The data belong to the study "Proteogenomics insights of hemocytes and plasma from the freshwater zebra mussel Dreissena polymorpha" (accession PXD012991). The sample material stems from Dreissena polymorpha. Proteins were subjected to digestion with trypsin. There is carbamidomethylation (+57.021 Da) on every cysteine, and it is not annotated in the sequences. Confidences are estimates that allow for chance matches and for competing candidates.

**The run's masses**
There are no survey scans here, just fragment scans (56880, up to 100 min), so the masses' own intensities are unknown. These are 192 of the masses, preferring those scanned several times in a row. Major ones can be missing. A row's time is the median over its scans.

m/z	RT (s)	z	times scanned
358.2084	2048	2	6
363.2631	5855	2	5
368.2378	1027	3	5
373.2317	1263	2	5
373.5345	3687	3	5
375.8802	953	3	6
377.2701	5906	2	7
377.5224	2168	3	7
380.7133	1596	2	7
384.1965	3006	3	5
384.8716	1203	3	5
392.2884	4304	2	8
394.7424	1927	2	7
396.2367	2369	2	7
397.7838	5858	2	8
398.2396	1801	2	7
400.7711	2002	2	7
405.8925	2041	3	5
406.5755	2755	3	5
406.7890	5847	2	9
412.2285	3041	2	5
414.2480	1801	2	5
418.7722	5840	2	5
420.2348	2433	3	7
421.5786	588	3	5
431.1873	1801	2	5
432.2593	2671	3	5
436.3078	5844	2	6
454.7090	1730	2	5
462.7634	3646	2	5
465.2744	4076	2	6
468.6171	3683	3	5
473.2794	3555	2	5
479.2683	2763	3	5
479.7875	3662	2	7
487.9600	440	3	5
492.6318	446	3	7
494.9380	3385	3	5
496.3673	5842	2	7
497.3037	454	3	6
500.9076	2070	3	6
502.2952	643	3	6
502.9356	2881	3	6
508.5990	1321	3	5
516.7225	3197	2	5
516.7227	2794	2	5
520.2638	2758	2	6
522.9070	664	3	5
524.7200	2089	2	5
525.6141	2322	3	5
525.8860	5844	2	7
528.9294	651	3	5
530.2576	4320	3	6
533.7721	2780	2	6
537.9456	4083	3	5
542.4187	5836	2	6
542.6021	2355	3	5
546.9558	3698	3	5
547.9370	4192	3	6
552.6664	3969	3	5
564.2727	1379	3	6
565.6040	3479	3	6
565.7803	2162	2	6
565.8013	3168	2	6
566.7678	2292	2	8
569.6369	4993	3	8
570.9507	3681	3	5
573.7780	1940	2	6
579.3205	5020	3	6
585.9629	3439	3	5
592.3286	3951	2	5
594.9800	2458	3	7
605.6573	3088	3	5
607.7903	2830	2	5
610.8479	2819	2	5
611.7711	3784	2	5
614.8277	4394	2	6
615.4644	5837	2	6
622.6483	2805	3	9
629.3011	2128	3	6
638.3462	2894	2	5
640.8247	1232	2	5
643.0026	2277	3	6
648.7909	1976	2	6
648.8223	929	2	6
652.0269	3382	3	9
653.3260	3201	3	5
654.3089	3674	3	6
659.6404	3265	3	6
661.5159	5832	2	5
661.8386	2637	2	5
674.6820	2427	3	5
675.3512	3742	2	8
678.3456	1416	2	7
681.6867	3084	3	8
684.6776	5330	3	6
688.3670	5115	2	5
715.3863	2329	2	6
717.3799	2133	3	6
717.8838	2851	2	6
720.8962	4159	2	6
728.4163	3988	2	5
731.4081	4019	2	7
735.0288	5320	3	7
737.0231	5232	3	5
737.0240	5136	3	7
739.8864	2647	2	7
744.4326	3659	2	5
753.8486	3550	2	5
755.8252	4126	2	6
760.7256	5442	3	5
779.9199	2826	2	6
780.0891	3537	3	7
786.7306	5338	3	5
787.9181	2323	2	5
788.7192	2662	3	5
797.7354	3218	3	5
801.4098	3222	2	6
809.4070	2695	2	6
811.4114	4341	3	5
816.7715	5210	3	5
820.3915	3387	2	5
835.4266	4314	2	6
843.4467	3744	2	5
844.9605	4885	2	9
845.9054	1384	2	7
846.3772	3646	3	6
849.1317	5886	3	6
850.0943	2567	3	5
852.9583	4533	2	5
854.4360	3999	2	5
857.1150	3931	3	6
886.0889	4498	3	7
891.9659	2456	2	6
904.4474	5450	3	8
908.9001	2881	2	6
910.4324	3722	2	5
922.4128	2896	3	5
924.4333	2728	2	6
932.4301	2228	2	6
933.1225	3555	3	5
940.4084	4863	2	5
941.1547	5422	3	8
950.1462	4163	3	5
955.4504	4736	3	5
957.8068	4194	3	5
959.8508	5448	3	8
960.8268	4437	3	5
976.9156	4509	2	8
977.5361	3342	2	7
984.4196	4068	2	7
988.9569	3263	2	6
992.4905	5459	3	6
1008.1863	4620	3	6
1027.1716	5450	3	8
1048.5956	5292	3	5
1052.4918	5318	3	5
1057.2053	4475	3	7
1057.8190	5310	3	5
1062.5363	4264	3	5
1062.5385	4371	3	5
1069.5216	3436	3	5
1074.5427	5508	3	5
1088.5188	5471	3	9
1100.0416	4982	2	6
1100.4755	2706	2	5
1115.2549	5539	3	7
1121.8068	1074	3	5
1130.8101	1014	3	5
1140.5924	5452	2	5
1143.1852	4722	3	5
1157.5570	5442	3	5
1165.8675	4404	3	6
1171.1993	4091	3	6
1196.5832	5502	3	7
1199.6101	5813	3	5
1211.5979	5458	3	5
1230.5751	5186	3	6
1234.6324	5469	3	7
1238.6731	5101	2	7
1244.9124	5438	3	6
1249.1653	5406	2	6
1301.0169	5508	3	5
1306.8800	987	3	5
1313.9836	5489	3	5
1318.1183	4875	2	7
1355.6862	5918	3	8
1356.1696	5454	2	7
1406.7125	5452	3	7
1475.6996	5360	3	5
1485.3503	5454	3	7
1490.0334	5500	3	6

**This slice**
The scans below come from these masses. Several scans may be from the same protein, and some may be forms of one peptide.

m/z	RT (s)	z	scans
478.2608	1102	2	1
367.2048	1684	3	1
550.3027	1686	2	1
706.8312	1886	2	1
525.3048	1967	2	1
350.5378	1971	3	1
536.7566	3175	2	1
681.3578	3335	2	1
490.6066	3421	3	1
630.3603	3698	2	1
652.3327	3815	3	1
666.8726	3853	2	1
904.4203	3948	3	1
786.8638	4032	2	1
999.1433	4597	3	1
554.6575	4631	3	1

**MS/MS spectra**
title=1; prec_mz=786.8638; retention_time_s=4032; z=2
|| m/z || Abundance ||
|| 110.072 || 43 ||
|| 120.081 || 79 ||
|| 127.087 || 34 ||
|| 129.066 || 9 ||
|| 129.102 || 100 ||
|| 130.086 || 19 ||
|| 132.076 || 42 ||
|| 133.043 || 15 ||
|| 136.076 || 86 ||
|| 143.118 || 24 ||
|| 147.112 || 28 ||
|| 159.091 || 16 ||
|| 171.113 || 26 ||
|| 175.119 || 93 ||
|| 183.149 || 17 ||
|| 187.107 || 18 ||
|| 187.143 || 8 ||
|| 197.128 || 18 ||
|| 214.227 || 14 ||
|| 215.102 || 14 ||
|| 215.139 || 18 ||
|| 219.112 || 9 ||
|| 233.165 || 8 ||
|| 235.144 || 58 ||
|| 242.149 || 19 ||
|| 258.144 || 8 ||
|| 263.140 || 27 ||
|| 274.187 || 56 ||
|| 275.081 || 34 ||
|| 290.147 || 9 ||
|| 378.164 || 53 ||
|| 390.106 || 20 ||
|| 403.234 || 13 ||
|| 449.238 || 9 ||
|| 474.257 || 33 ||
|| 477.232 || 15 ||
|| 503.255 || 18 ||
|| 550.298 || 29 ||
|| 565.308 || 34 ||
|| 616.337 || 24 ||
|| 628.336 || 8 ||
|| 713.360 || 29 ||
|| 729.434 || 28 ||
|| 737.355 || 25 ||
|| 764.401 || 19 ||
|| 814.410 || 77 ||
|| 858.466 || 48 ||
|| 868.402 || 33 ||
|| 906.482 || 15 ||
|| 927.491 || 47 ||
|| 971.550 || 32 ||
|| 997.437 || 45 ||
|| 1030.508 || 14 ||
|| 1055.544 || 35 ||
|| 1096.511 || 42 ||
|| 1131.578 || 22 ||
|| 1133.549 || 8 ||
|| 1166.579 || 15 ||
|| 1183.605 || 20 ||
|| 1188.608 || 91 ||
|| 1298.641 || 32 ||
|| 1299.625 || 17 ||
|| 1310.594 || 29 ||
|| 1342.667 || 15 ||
Marked peaks: 175.119: y1 +R, 290.147: y2 +D, 403.234: y3 +L, 550.298: y4 +F, 713.360: y5 +Y, 814.410: y6 +T, 927.491: y7 +I, 1055.544: y8 +Q, 1183.605: y9 +Q, 1298.641: y10 +D, 275.081: b2 +NC, 390.106: b3 +D, 1166.579: y9-NH3, 120.081: immonium F, 133.043: immonium C(cam), 136.076: immonium Y
Suggested sequence: NCDQQITYFLDR (0.90)

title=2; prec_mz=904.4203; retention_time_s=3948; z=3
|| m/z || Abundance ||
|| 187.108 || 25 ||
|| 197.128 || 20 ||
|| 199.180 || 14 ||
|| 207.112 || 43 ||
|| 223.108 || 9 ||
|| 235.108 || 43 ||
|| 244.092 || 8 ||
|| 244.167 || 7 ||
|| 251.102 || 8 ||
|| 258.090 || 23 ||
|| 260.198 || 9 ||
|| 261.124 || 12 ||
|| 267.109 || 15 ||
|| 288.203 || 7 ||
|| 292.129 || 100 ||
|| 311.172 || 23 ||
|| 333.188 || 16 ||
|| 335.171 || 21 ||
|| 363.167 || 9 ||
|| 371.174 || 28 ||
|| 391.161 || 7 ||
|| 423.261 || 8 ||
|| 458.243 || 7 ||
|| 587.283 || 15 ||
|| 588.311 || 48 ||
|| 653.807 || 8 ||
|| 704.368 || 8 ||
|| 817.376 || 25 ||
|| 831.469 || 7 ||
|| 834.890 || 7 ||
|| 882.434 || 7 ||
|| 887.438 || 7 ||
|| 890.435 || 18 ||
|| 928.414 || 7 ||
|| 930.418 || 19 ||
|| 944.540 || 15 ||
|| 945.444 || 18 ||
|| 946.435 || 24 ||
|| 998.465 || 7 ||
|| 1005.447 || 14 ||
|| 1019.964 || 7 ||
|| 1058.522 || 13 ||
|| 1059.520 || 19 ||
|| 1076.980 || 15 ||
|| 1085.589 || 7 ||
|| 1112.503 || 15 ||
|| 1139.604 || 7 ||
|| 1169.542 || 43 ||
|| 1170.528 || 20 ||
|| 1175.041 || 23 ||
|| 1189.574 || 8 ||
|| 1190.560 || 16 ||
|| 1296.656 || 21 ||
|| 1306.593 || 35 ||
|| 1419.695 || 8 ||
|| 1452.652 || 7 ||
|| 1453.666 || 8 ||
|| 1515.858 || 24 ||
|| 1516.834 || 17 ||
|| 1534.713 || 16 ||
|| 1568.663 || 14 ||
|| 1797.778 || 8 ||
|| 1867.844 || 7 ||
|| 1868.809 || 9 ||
Marked peaks: 704.368: y5, 890.435: y7 +GE, 1005.447: y8 +D, 1453.666: y12, 1568.663: y13 +D, 1867.844: y16 +AEV, 187.108: b2 +SV
Suggested sequence: SVSSPCLIAEVDSFDVDGEHEYKK (0.80)

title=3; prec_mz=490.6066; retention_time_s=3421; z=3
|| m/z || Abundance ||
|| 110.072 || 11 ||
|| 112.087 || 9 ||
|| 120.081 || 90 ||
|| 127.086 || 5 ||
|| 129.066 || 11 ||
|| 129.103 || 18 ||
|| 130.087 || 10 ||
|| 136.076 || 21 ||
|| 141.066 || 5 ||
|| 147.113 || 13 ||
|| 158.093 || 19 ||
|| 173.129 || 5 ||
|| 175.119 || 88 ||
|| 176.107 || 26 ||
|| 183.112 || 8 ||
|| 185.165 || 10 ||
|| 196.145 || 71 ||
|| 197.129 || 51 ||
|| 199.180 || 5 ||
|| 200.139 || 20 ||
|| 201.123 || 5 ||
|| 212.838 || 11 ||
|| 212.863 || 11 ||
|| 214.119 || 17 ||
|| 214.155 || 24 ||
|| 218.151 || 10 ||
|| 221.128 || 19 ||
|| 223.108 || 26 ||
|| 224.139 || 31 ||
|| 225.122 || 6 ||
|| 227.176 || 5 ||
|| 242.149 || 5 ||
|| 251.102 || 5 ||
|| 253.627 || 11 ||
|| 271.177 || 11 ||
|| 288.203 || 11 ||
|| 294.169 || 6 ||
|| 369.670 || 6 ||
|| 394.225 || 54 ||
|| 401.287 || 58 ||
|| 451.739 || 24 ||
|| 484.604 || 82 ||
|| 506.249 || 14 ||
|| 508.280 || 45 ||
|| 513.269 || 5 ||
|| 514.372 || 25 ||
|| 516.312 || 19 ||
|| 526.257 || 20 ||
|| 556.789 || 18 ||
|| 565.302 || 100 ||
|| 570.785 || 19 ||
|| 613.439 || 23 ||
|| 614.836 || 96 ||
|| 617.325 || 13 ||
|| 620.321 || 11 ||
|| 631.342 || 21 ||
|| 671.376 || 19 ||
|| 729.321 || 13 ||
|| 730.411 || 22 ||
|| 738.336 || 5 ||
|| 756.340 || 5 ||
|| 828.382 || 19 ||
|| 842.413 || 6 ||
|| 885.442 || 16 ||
Marked peaks: 175.119: y1 +R, 288.203: y2 +L, 401.287: y3 +L, 516.312: y4 +D, 631.342: y5 +D, 394.225: y6++ +R, 451.739: y7++ +D, 508.280: y8++ +I, 565.302: y9++ +N, 614.836: y10++ +V, 671.376: y11++ +L, 242.149: b2 +QL, 158.093: y1-NH3, 271.177: y2-NH3, 885.442: y7-NH3, 556.789: y9-NH3++, 224.139: b2-H2O, 225.122: b2-NH3, 526.257: b9-H2O++, 214.155: a2, 484.604: parent-H2O+++, 199.180: internal LL-CO, 214.119: internal VN, 227.176: internal LL, 112.087: immonium R-NH3
Suggested sequence: QLVNIDRDDLLR (0.99)

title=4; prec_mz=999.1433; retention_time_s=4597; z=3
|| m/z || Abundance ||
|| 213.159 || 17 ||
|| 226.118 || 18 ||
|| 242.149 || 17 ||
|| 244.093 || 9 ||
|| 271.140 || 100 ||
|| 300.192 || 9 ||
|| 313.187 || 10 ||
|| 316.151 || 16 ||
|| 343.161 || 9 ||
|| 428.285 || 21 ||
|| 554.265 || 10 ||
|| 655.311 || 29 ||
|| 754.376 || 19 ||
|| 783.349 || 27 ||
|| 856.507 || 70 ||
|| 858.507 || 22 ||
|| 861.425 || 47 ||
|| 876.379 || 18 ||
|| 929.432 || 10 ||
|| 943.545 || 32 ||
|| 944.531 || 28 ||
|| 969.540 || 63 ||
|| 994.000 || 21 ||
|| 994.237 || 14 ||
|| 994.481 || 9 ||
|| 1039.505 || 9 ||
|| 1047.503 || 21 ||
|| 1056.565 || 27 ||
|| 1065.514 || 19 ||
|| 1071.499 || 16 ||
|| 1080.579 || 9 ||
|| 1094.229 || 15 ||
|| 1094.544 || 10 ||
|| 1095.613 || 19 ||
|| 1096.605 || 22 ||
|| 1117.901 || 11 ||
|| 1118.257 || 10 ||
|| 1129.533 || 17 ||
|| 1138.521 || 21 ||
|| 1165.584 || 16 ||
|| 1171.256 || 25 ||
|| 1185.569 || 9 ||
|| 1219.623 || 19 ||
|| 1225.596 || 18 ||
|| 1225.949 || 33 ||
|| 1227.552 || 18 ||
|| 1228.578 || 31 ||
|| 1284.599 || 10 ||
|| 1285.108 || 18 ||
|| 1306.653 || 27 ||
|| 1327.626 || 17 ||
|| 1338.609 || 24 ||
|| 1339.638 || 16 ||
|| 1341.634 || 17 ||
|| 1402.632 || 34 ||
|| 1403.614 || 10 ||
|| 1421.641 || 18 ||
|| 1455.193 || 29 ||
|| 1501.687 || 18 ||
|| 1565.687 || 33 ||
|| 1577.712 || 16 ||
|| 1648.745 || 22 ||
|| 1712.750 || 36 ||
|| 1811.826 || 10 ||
Marked peaks: 929.432: y7, 1129.533: y9 +AE, 1402.632: y12 +GTD, 1565.687: y13 +Y, 783.349: y13++, 1712.750: y14 +F, 1811.826: y15 +V, 271.140: b3 +AQA, 1501.687: y13-CH4SO, 1165.584: b11-H2O, 313.187: internal QAL, 343.161: internal DNL
Suggested sequence: AQALQDLTDNLVFYGTDAENTM[+15.9949]YKEK isolated at M+1 (0.80); AQALQDLTDN[+0.9840]LVFYGTDAENTM[+15.9949]YKEK (0.05)
Either deamidation, or the instrument picked a heavier isotope.

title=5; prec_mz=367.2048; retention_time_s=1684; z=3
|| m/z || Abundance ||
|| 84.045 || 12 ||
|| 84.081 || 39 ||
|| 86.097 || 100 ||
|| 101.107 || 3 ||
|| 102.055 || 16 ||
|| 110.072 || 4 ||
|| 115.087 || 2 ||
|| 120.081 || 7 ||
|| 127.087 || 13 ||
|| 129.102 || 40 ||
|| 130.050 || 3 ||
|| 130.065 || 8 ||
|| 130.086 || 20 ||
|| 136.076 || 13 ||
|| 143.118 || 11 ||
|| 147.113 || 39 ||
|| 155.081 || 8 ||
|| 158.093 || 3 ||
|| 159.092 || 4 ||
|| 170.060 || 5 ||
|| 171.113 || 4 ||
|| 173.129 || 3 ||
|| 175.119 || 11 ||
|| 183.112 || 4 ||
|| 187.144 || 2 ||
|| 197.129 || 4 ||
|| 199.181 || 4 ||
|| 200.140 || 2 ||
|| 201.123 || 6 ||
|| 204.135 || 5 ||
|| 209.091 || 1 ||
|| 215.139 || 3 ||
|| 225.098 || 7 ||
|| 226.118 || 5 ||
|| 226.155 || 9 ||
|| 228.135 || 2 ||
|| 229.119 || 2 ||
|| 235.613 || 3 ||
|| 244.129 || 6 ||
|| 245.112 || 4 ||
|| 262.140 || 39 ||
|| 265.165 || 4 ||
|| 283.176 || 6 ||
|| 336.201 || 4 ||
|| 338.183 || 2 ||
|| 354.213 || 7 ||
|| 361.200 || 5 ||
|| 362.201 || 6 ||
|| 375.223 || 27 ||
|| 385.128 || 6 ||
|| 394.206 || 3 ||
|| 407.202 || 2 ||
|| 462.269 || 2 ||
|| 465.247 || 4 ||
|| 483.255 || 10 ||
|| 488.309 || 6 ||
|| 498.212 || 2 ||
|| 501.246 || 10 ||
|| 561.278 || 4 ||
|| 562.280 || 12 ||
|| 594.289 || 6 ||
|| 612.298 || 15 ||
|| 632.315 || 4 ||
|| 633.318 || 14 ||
Marked peaks: 147.113: y1 +K, 262.140: y2 +D, 375.223: y3 +L, 488.309: y4 +I, 155.081: b2 +GP, 283.176: b3 +K, 354.213: b4 +A, 483.255: b5 +E, 612.298: b6 +E, 129.102: y1-H2O, 130.086: y1-NH3, 244.129: y2-H2O, 245.112: y2-NH3, 265.165: b3-H2O, 336.201: b4-H2O, 465.247: b5-H2O, 594.289: b6-H2O, 127.087: a2, 361.200: parent-H2O+++, 200.140: internal KA, 201.123: internal LD-CO, 226.155: internal PK, 229.119: internal LD, 84.045: immonium E-H2O, 84.081: immonium K-NH3, 86.097: immonium L/I, 101.107: immonium K, 102.055: immonium E
Suggested sequence: GPKAEEILDK (0.99)

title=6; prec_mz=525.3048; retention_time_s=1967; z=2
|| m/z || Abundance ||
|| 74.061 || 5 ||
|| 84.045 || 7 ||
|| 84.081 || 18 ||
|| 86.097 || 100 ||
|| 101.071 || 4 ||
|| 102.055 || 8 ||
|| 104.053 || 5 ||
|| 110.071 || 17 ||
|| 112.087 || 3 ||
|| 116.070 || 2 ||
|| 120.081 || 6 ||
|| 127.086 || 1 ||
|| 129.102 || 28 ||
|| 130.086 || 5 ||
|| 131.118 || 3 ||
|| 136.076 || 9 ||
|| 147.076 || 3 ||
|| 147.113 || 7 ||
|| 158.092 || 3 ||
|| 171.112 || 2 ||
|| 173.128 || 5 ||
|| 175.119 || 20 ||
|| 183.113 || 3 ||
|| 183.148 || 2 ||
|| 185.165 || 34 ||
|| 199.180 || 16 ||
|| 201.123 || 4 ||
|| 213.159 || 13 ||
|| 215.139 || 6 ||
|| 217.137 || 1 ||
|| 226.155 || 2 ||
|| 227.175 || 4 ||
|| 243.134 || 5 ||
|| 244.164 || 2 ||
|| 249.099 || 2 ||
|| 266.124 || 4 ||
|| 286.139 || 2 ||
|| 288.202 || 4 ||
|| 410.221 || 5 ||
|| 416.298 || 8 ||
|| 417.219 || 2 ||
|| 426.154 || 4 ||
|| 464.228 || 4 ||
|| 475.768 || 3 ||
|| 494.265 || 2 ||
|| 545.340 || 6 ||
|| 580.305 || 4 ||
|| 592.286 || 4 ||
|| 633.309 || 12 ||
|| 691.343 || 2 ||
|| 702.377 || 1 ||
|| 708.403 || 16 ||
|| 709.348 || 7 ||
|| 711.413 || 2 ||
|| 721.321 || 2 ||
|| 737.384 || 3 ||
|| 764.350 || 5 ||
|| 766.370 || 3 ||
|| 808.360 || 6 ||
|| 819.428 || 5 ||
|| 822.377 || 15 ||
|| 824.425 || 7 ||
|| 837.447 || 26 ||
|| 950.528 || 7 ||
Marked peaks: 147.113: y1 +K, 416.298: y3 +LR, 545.340: y4 +E, 708.403: y5 +Y, 837.447: y6 +E, 950.528: y7 +L, 475.768: y7++, 213.159: b2 +VL, 129.102: y1-H2O, 130.086: y1-NH3, 819.428: y6-H2O, 410.221: y6-H2O++, 185.165: a2, 215.139: internal LE-CO, 243.134: internal LE, 84.045: immonium E-H2O, 84.081: immonium K-NH3, 86.097: immonium L/I, 102.055: immonium E, 112.087: immonium R-NH3, 136.076: immonium Y
Suggested sequence: VLEYELRK (0.99)

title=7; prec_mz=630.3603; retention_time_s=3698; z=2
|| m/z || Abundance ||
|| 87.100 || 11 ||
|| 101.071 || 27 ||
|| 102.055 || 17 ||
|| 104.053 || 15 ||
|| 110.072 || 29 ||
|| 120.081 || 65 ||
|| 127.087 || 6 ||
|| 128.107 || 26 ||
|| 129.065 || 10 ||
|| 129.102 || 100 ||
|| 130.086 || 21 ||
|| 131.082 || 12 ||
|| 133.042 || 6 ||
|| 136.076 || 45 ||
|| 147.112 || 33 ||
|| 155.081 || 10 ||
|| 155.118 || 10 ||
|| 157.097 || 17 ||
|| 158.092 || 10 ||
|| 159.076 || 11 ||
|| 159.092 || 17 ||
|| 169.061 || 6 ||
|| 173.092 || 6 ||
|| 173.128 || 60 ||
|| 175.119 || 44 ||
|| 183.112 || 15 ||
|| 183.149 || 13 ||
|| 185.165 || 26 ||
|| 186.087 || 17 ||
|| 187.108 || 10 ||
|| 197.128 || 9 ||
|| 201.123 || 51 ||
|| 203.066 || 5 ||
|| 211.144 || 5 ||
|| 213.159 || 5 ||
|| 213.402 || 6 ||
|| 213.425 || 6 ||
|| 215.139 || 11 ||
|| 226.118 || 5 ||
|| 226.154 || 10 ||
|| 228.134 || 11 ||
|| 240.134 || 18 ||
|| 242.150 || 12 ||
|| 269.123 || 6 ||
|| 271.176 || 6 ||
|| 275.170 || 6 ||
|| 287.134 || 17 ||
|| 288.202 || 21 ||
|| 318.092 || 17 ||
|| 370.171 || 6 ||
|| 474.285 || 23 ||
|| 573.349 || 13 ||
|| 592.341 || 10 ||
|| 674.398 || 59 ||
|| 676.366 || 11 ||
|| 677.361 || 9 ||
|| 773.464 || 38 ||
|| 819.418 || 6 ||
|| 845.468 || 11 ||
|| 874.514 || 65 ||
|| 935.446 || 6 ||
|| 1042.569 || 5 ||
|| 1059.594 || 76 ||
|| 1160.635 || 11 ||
Marked peaks: 175.119: y1 +R, 288.202: y2 +L, 474.285: y3 +W, 573.349: y4 +V, 674.398: y5 +T, 773.464: y6 +V, 874.514: y7 +T, 1059.594: y9 +GQ, 1160.635: y10 +T, 201.123: b2 +VT, 158.092: y1-NH3, 271.176: y2-NH3, 1042.569: y9-NH3, 183.112: b2-H2O, 240.134: b3-H2O, 173.128: a2, 131.082: internal TG-CO, 159.076: internal TG, 186.087: internal GQ, 269.123: internal TGQ-H2O, 287.134: internal TGQ, 101.071: immonium Q, 159.092: immonium W
Suggested sequence: VTGQTVTVWLR (0.99)

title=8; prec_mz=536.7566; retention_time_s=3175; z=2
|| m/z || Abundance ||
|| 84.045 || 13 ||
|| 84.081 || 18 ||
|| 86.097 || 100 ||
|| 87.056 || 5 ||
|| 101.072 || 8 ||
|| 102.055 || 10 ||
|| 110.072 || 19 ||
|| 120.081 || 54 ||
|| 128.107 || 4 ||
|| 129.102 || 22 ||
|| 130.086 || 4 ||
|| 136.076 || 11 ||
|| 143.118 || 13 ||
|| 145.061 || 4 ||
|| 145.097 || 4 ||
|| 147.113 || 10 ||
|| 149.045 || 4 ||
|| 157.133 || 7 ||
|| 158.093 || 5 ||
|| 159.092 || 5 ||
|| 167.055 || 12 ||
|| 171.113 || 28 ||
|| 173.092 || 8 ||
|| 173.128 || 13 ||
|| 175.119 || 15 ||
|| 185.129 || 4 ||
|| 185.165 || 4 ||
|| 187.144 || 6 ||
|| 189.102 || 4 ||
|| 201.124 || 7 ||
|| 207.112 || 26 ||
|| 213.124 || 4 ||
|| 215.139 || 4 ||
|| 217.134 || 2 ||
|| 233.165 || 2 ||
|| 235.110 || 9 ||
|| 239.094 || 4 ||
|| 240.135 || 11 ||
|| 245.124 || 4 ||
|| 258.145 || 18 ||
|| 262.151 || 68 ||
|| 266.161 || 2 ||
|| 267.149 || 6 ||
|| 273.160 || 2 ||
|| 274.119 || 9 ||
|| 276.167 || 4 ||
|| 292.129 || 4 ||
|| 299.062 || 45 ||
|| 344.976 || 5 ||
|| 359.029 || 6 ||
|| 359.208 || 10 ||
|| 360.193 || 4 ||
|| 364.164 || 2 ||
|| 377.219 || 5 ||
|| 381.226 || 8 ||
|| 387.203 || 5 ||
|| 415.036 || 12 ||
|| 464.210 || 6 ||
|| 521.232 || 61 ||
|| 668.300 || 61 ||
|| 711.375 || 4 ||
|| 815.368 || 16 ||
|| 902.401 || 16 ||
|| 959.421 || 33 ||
Marked peaks: 175.119: y1 +R, 262.151: y2 +S, 464.210: y4 +SD, 521.232: y5 +G, 668.300: y6 +F, 815.368: y7 +F, 902.401: y8 +S, 959.421: y9 +G, 171.113: b2 +LG, 258.145: b3 +S, 158.093: y1-NH3, 245.124: y2-NH3, 240.135: b3-H2O, 387.203: b4-H2O, 143.118: a2, 145.061: internal GS, 207.112: internal SF-CO, 235.110: internal SF, 274.119: internal GSF-H2O, 292.129: internal GSF, 86.097: immonium L/I, 120.081: immonium F
Suggested sequence: LGSFFGSDSR (0.99)

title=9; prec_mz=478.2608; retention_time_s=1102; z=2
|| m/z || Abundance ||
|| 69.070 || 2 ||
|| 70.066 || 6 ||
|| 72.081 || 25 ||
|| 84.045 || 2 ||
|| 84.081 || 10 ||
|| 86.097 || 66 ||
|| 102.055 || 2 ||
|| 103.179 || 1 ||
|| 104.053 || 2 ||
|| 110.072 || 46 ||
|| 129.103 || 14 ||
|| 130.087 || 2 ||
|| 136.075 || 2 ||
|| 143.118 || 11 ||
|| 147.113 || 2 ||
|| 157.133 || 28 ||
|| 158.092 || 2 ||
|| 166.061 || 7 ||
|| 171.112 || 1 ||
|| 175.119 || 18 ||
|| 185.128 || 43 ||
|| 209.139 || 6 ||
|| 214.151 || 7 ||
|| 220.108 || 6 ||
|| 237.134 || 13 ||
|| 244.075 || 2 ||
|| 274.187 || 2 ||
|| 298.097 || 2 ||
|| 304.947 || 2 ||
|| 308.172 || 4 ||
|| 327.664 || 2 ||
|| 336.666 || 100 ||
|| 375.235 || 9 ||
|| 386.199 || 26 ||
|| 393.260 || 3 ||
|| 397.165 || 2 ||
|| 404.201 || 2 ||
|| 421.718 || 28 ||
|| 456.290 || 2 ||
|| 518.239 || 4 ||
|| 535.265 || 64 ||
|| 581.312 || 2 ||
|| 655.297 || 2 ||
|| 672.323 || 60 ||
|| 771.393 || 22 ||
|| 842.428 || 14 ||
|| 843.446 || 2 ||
Marked peaks: 175.119: y1 +R, 274.187: y2 +V, 375.235: y3 +T, 535.265: y4 +C, 672.323: y5 +H, 336.666: y5++, 771.393: y6 +V, 386.199: y6++, 842.428: y7 +A, 421.718: y7++, 185.128: b2 +IA, 158.092: y1-NH3, 518.239: y4-NH3, 655.297: y5-NH3, 327.664: y5-H2O++, 157.133: a2, 143.118: internal AV-CO, 171.112: internal AV, 209.139: internal VH-CO, 237.134: internal VH, 298.097: internal HC, 308.172: internal AVH, 397.165: internal VHC, 72.081: immonium V, 86.097: immonium L/I, 110.072: immonium H
Suggested sequence: IAVHCTVR (0.99)

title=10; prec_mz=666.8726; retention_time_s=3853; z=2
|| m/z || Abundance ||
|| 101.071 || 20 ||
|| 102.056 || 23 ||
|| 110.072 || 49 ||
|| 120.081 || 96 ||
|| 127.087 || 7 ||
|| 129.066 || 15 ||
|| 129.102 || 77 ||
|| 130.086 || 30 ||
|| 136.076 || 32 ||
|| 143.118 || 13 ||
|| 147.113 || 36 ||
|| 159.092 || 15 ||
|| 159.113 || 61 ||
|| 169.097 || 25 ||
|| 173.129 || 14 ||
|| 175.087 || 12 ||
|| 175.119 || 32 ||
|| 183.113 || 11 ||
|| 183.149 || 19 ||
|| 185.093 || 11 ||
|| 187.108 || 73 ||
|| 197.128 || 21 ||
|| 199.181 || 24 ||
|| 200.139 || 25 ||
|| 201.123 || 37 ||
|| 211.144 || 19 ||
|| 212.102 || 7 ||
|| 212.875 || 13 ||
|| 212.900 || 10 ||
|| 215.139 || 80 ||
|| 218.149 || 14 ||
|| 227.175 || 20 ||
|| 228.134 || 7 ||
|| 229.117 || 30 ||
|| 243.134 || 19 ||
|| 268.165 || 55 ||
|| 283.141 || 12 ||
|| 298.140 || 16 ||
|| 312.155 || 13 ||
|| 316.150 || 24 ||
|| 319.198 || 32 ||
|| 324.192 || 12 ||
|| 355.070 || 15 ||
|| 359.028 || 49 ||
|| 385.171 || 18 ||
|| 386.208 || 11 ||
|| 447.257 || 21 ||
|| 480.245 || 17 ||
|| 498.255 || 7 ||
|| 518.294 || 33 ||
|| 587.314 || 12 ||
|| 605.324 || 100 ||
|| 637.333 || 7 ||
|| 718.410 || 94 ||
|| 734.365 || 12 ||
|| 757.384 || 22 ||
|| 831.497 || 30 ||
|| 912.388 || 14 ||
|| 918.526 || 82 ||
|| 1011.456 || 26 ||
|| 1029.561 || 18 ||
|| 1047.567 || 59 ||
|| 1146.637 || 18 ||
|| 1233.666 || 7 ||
Marked peaks: 147.113: y1 +K, 218.149: y2 +A, 319.198: y3 +T, 447.257: y4 +Q, 518.294: y5 +A, 605.324: y6 +S, 718.410: y7 +L, 831.497: y8 +L, 918.526: y9 +S, 1047.567: y10 +E, 1146.637: y11 +V, 1233.666: y12 +S, 187.108: b2 +VS, 129.102: y1-H2O, 130.086: y1-NH3, 200.139: y2-H2O, 201.123: y2-NH3, 587.314: y6-H2O, 1029.561: y10-H2O, 169.097: b2-H2O, 268.165: b3-H2O, 159.113: a2, 199.181: internal LL-CO, 227.175: internal LL, 229.117: internal VE, 298.140: internal SVE-H2O, 316.150: internal SVE, 101.071: immonium Q, 102.056: immonium E
Suggested sequence: VSVESLLSAQTAK (0.99)

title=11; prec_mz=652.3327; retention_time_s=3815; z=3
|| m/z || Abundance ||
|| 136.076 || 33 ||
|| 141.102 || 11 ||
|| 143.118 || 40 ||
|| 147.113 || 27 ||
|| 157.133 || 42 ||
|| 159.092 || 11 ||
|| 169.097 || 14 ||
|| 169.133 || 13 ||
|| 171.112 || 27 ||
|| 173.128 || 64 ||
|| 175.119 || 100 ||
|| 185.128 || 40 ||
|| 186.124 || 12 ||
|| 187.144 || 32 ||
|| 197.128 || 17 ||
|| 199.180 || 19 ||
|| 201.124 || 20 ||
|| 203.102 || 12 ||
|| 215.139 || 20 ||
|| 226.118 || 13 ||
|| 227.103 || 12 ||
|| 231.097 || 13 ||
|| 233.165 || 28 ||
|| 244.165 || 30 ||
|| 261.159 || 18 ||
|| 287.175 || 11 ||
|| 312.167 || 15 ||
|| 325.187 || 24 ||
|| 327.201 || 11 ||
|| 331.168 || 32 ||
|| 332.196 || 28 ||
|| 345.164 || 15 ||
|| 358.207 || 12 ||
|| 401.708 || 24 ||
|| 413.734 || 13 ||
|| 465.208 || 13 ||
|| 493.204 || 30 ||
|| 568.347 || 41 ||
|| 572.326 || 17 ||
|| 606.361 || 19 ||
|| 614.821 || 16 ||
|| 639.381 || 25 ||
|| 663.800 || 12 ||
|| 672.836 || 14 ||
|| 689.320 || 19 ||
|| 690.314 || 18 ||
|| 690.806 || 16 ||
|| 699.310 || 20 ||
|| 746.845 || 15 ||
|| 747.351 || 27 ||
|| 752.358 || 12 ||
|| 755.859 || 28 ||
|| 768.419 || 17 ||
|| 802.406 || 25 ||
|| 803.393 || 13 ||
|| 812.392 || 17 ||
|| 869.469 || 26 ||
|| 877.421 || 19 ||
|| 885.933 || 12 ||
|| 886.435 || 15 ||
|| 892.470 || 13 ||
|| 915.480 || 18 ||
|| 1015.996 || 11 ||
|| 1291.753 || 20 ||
Marked peaks: 175.119: y1 +R, 312.167: y4++ +YER, 663.800: y10++, 699.310: y11++ +A, 755.859: y12++ +L, 812.392: y13++ +L, 885.933: y14++ +F, 185.128: b2 +AL, 332.196: b3 +F, 690.314: y11-H2O++, 690.806: y11-NH3++, 746.845: y12-H2O++, 747.351: y12-NH3++, 803.393: y13-H2O++, 877.421: y14-NH3++, 157.133: a2, 136.076: immonium Y, 886.435: y14++ isotope
Suggested sequence: ALFLLAGMDREDYERR (0.90)

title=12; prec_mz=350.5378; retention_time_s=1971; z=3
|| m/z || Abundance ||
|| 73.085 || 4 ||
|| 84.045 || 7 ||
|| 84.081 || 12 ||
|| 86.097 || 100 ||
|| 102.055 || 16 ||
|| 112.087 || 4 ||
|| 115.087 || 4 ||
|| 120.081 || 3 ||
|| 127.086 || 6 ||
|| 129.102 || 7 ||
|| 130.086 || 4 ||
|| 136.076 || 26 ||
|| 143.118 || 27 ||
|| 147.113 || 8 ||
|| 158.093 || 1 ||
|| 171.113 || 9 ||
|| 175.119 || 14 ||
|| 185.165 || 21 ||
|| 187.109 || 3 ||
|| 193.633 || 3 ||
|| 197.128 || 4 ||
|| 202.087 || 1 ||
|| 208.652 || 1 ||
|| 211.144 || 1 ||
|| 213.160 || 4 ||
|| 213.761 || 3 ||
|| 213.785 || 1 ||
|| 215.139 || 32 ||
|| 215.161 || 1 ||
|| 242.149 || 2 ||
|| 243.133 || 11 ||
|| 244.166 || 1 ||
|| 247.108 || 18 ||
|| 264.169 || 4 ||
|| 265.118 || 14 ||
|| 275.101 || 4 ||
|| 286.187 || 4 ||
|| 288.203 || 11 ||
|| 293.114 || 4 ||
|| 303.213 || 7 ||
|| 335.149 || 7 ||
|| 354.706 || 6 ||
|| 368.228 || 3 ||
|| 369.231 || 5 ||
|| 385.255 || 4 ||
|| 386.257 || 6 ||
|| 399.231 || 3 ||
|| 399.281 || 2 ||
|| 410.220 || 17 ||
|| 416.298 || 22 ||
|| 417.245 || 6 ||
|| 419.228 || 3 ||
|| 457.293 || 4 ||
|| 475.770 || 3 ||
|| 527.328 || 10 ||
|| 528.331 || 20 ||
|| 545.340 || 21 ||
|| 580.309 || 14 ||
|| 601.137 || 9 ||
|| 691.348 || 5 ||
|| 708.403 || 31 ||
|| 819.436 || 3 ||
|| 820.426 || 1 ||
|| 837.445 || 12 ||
Same neutral mass as scan 6, in a different charge state and at about the same time. The peaks in common include scan 6's b2, y1, y3, y4, y5, y6 and y7++.
Marked peaks: 147.113: y1 +K, 303.213: y2 +R, 416.298: y3 +L, 208.652: y3++, 545.340: y4 +E, 708.403: y5 +Y, 354.706: y5++, 837.445: y6 +E, 419.228: y6++, 475.770: y7++ +L, 213.160: b2 +VL, 129.102: y1-H2O, 130.086: y1-NH3, 286.187: y2-NH3, 527.328: y4-H2O, 264.169: y4-H2O++, 819.436: y6-H2O, 820.426: y6-NH3, 410.220: y6-H2O++, 185.165: a2, 215.139: internal LE-CO, 243.133: internal LE, 265.118: internal EY-CO, 275.101: internal EY-H2O, 293.114: internal EY, 84.045: immonium E-H2O, 84.081: immonium K-NH3, 86.097: immonium L/I, 102.055: immonium E, 112.087: immonium R-NH3, 136.076: immonium Y
Suggested sequence: VLEYELRK (0.99)

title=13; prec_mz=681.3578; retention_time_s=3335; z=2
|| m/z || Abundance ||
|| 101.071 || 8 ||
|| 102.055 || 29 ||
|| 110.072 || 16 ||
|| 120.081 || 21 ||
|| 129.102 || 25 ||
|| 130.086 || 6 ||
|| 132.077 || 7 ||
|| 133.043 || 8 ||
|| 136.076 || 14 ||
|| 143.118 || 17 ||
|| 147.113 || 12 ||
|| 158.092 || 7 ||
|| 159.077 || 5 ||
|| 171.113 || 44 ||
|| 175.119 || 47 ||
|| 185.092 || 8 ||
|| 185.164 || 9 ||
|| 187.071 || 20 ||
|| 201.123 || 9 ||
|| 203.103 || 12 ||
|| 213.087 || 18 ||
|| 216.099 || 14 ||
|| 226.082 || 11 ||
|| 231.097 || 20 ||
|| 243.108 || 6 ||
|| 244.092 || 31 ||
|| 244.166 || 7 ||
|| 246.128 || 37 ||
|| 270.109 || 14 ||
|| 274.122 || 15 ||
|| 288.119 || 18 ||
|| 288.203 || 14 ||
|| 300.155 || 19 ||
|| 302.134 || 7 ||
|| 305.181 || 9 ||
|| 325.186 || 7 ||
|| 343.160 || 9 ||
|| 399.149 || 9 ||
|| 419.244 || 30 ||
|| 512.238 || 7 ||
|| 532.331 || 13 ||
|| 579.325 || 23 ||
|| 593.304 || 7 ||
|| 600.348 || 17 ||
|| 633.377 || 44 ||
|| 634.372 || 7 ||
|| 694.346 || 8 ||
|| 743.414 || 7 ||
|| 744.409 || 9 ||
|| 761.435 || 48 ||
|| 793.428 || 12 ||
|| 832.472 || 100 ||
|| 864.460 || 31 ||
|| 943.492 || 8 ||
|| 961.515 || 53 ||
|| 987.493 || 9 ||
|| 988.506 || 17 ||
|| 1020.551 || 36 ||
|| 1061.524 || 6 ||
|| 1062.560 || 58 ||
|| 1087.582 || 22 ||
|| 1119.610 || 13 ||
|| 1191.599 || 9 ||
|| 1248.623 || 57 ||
Marked peaks: 175.119: y1 +R, 288.203: y2 +L, 419.244: y3 +M, 532.331: y4 +I, 633.377: y5 +T, 761.435: y6 +Q, 832.472: y7 +A, 961.515: y8 +E, 1062.560: y9 +T, 1191.599: y10 +E, 1248.623: y11 +G, 171.113: b2 +IG, 300.155: b3 +E, 158.092: y1-NH3, 744.409: y6-NH3, 512.238: b5-H2O, 143.118: a2, 159.077: internal GE-CO, 187.071: internal GE, 203.103: internal ET-CO, 213.087: internal ET-H2O, 231.097: internal ET, 270.109: internal GET-H2O, 288.119: internal GET, 302.134: internal TEA, 101.071: immonium Q, 102.055: immonium E
Suggested sequence: IGETEAQTIMLR (0.99)

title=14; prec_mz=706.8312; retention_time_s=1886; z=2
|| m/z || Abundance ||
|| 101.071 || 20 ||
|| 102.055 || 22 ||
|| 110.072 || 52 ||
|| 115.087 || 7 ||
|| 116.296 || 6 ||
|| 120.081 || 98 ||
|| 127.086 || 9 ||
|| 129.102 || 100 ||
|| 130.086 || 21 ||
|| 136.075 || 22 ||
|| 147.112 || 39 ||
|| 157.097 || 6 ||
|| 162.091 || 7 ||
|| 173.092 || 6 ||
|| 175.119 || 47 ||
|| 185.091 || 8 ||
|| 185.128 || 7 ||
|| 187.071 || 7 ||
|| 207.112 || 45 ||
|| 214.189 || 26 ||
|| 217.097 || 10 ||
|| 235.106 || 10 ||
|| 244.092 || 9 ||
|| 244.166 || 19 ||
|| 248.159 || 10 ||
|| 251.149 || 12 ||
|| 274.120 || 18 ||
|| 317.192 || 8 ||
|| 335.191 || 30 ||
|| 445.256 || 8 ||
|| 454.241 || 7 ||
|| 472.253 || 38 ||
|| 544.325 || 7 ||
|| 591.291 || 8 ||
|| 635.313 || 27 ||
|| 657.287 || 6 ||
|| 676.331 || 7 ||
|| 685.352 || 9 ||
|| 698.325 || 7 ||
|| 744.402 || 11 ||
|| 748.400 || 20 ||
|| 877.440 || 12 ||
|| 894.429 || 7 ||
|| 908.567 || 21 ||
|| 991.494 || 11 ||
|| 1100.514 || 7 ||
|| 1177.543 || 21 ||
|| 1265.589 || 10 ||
Marked peaks: 147.112: y1 +K, 248.159: y2 +T, 335.191: y3 +S, 472.253: y4 +H, 635.313: y5 +Y, 748.400: y6 +L, 877.440: y7 +E, 991.494: y8 +N, 1177.543: y10 +GE, 235.106: b2 +FS, 129.102: y1-H2O, 130.086: y1-NH3, 454.241: y4-H2O, 217.097: b2-H2O, 274.120: b3-H2O, 207.112: a2, 187.071: internal GE, 244.092: internal EN, 102.055: immonium E, 110.072: immonium H, 120.081: immonium F, 136.075: immonium Y
Suggested sequence: FSGENELYHSTK isolated at M+1 (0.99)

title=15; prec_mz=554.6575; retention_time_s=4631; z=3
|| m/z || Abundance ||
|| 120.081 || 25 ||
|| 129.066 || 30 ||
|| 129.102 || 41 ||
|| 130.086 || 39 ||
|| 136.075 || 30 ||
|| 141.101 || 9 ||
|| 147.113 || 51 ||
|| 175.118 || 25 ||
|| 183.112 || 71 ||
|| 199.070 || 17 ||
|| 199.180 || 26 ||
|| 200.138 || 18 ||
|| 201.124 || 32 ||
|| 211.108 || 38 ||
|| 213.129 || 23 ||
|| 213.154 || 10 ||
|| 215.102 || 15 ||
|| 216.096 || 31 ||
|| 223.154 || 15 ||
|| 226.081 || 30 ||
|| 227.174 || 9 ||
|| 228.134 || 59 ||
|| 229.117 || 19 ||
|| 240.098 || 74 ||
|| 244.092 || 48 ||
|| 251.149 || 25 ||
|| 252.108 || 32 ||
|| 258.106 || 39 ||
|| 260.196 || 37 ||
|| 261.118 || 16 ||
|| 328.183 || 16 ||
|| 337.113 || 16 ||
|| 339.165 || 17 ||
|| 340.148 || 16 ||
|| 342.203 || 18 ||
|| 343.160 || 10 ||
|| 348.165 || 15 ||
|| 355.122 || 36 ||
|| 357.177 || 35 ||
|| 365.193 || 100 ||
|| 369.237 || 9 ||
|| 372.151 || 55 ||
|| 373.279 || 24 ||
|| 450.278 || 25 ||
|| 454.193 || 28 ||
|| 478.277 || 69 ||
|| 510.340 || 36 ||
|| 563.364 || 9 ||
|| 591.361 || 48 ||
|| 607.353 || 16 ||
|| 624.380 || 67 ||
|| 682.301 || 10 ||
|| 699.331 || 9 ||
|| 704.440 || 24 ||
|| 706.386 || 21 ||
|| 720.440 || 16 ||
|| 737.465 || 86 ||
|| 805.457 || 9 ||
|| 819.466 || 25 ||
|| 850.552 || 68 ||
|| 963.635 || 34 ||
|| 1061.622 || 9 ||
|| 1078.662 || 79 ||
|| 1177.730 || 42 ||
Marked peaks: 147.113: y1 +K, 260.196: y2 +L, 373.279: y3 +I, 510.340: y4 +H, 624.380: y5 +N, 737.465: y6 +I, 369.237: y6++, 850.552: y7 +L, 963.635: y8 +L, 1078.662: y9 +D, 1177.730: y10 +V, 228.134: b2 +IN, 357.177: b3 +E, 699.331: b6 +QVD, 129.102: y1-H2O, 130.086: y1-NH3, 607.353: y5-NH3, 720.440: y6-NH3, 211.108: b2-NH3, 339.165: b3-H2O, 340.148: b3-NH3, 682.301: b6-NH3, 200.138: a2, 199.180: internal LL-CO, 201.124: internal DL-CO, 215.102: internal VD, 216.096: internal NE-CO, 223.154: internal HI-CO, 226.081: internal NE-H2O, 227.174: internal LL, 229.117: internal DL, 240.098: internal EQ-H2O, 244.092: internal NE, 251.149: internal HI, 252.108: internal NH, 258.106: internal EQ, 342.203: internal DLL, 343.160: internal QVD, 365.193: internal INH, 372.151: internal NEQ, 478.277: internal LINH
Suggested sequence: INEQVDLLINHILK (0.99)

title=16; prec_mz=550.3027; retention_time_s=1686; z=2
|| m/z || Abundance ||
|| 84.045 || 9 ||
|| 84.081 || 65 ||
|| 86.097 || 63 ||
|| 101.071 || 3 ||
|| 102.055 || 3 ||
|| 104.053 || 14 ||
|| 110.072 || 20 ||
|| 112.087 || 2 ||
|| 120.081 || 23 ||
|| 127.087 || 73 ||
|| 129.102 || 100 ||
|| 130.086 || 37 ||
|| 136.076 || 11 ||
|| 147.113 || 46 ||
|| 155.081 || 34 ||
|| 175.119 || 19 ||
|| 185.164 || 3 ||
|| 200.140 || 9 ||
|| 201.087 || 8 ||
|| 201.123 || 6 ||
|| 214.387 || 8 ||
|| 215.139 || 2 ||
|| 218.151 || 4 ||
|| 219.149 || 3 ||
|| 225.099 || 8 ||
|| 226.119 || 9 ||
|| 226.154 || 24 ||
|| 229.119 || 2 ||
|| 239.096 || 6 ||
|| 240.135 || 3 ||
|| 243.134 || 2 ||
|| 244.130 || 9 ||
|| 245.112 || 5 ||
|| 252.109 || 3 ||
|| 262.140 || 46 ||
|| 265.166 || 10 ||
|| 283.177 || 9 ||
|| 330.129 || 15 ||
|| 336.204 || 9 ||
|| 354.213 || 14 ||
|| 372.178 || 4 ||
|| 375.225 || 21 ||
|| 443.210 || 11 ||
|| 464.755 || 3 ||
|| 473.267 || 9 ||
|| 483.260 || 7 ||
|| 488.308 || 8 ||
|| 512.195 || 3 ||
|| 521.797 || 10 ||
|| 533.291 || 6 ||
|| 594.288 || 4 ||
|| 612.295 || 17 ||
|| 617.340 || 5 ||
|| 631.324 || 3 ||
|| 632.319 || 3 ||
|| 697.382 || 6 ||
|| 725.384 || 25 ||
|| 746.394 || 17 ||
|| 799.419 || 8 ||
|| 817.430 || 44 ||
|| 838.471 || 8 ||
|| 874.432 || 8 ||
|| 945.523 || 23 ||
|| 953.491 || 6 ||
Same neutral mass as scan 5, in a different charge state and at about the same time. Recurring here: scan 5's b3, b4, b5, b6, y1, y2, y3 and y4.
Marked peaks: 147.113: y1 +K, 262.140: y2 +D, 375.225: y3 +L, 488.308: y4 +I, 617.340: y5 +E, 746.394: y6 +E, 817.430: y7 +A, 945.523: y8 +K, 473.267: y8++, 521.797: y9++ +P, 155.081: b2 +GP, 283.177: b3 +K, 354.213: b4 +A, 483.260: b5 +E, 612.295: b6 +E, 725.384: b7 +I, 838.471: b8 +L, 953.491: b9 +D, 129.102: y1-H2O, 130.086: y1-NH3, 244.130: y2-H2O, 245.112: y2-NH3, 799.419: y7-H2O, 464.755: y8-NH3++, 265.166: b3-H2O, 336.204: b4-H2O, 594.288: b6-H2O, 127.087: a2, 200.140: internal KA, 201.087: internal AE, 201.123: internal LD-CO, 215.139: internal EI-CO, 226.154: internal PK, 229.119: internal LD, 243.134: internal EI, 330.129: internal AEE, 372.178: internal EEI, 443.210: internal AEEI, 84.045: immonium E-H2O, 84.081: immonium K-NH3, 86.097: immonium L/I, 102.055: immonium E
Suggested sequence: GPKAEEILDK (0.99)

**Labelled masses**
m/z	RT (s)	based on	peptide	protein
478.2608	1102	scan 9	IAVHCTVR	Large ribosomal subunit protein uL5 (A0A9D3Z382)
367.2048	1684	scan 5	GPKAEEILDK	Large ribosomal subunit protein uL5 (A0A9D3Z382)
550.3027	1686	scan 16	GPKAEEILDK	Large ribosomal subunit protein uL5 (A0A9D3Z382)
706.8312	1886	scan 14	FSGENELYHSTK isolated at M+1	SAM-dependent MTase RsmB/NOP-type domain-containing protein (A0A9D4EQ76)
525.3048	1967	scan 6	VLEYELRK	Large ribosomal subunit protein uL5 (A0A9D3Z382)
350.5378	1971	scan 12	VLEYELRK	Large ribosomal subunit protein uL5 (A0A9D3Z382)
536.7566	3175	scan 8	LGSFFGSDSR	EGF-like domain-containing protein (A0A9D4MP67)
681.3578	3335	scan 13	IGETEAQTIMLR	EGF-like domain-containing protein (A0A9D4MP67)
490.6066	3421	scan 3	QLVNIDRDDLLR	SAM-dependent MTase RsmB/NOP-type domain-containing protein (A0A9D4EQ76)
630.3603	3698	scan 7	VTGQTVTVWLR	Uncharacterized protein (A0A9D4GWT8)
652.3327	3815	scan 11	ALFLLAGMDREDYERR	SAM-dependent MTase RsmB/NOP-type domain-containing protein (A0A9D4EQ76)
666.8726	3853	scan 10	VSVESLLSAQTAK	mRNA m(6)A methyltransferase (A0A9D3Z6G5)
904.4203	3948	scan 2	SVSSPCLIAEVDSFDVDGEHEYKK (uncertain)	Uncharacterized protein (A0A9D4GWT8), if the peptide is right
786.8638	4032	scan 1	NCDQQITYFLDR	Protein-serine/threonine kinase (A0A9D4BE63)
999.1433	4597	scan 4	AQALQDLTDNLVFYGTDAENTM[+15.9949]YKEK isolated at M+1 (uncertain)	Uncharacterized protein (A0A9D4GWT8)
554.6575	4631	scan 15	INEQVDLLINHILK	Uncharacterized protein (A0A9D4GWT8)

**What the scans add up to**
- Scans 3, 11 and 14: 3 peptides of SAM-dependent MTase RsmB/NOP-type domain-containing protein (DPMN_162895, A0A9D4EQ76). These scans cover residues 418-429, 488-499 and 566-581 of its 600 residues.
- Scans 4, 7 and 15: 3 peptides of Uncharacterized protein (DPMN_126289, A0A9D4GWT8). These scans cover residues 257-270, 304-329 and 443-453 of its 737 residues. Scan 2 may belong here too.
- Scans 5, 6, 9, 12 and 16: 3 peptides of Large ribosomal subunit protein uL5 (DPMN_069290, A0A9D3Z382). These scans cover residues 15-32 and 36-43 of its 125 residues.
- Scans 8 and 13: 2 peptides of EGF-like domain-containing protein (DPMN_003895, A0A9D4MP67). These scans cover residues 2918-2929 and 3200-3209 of its 3333 residues.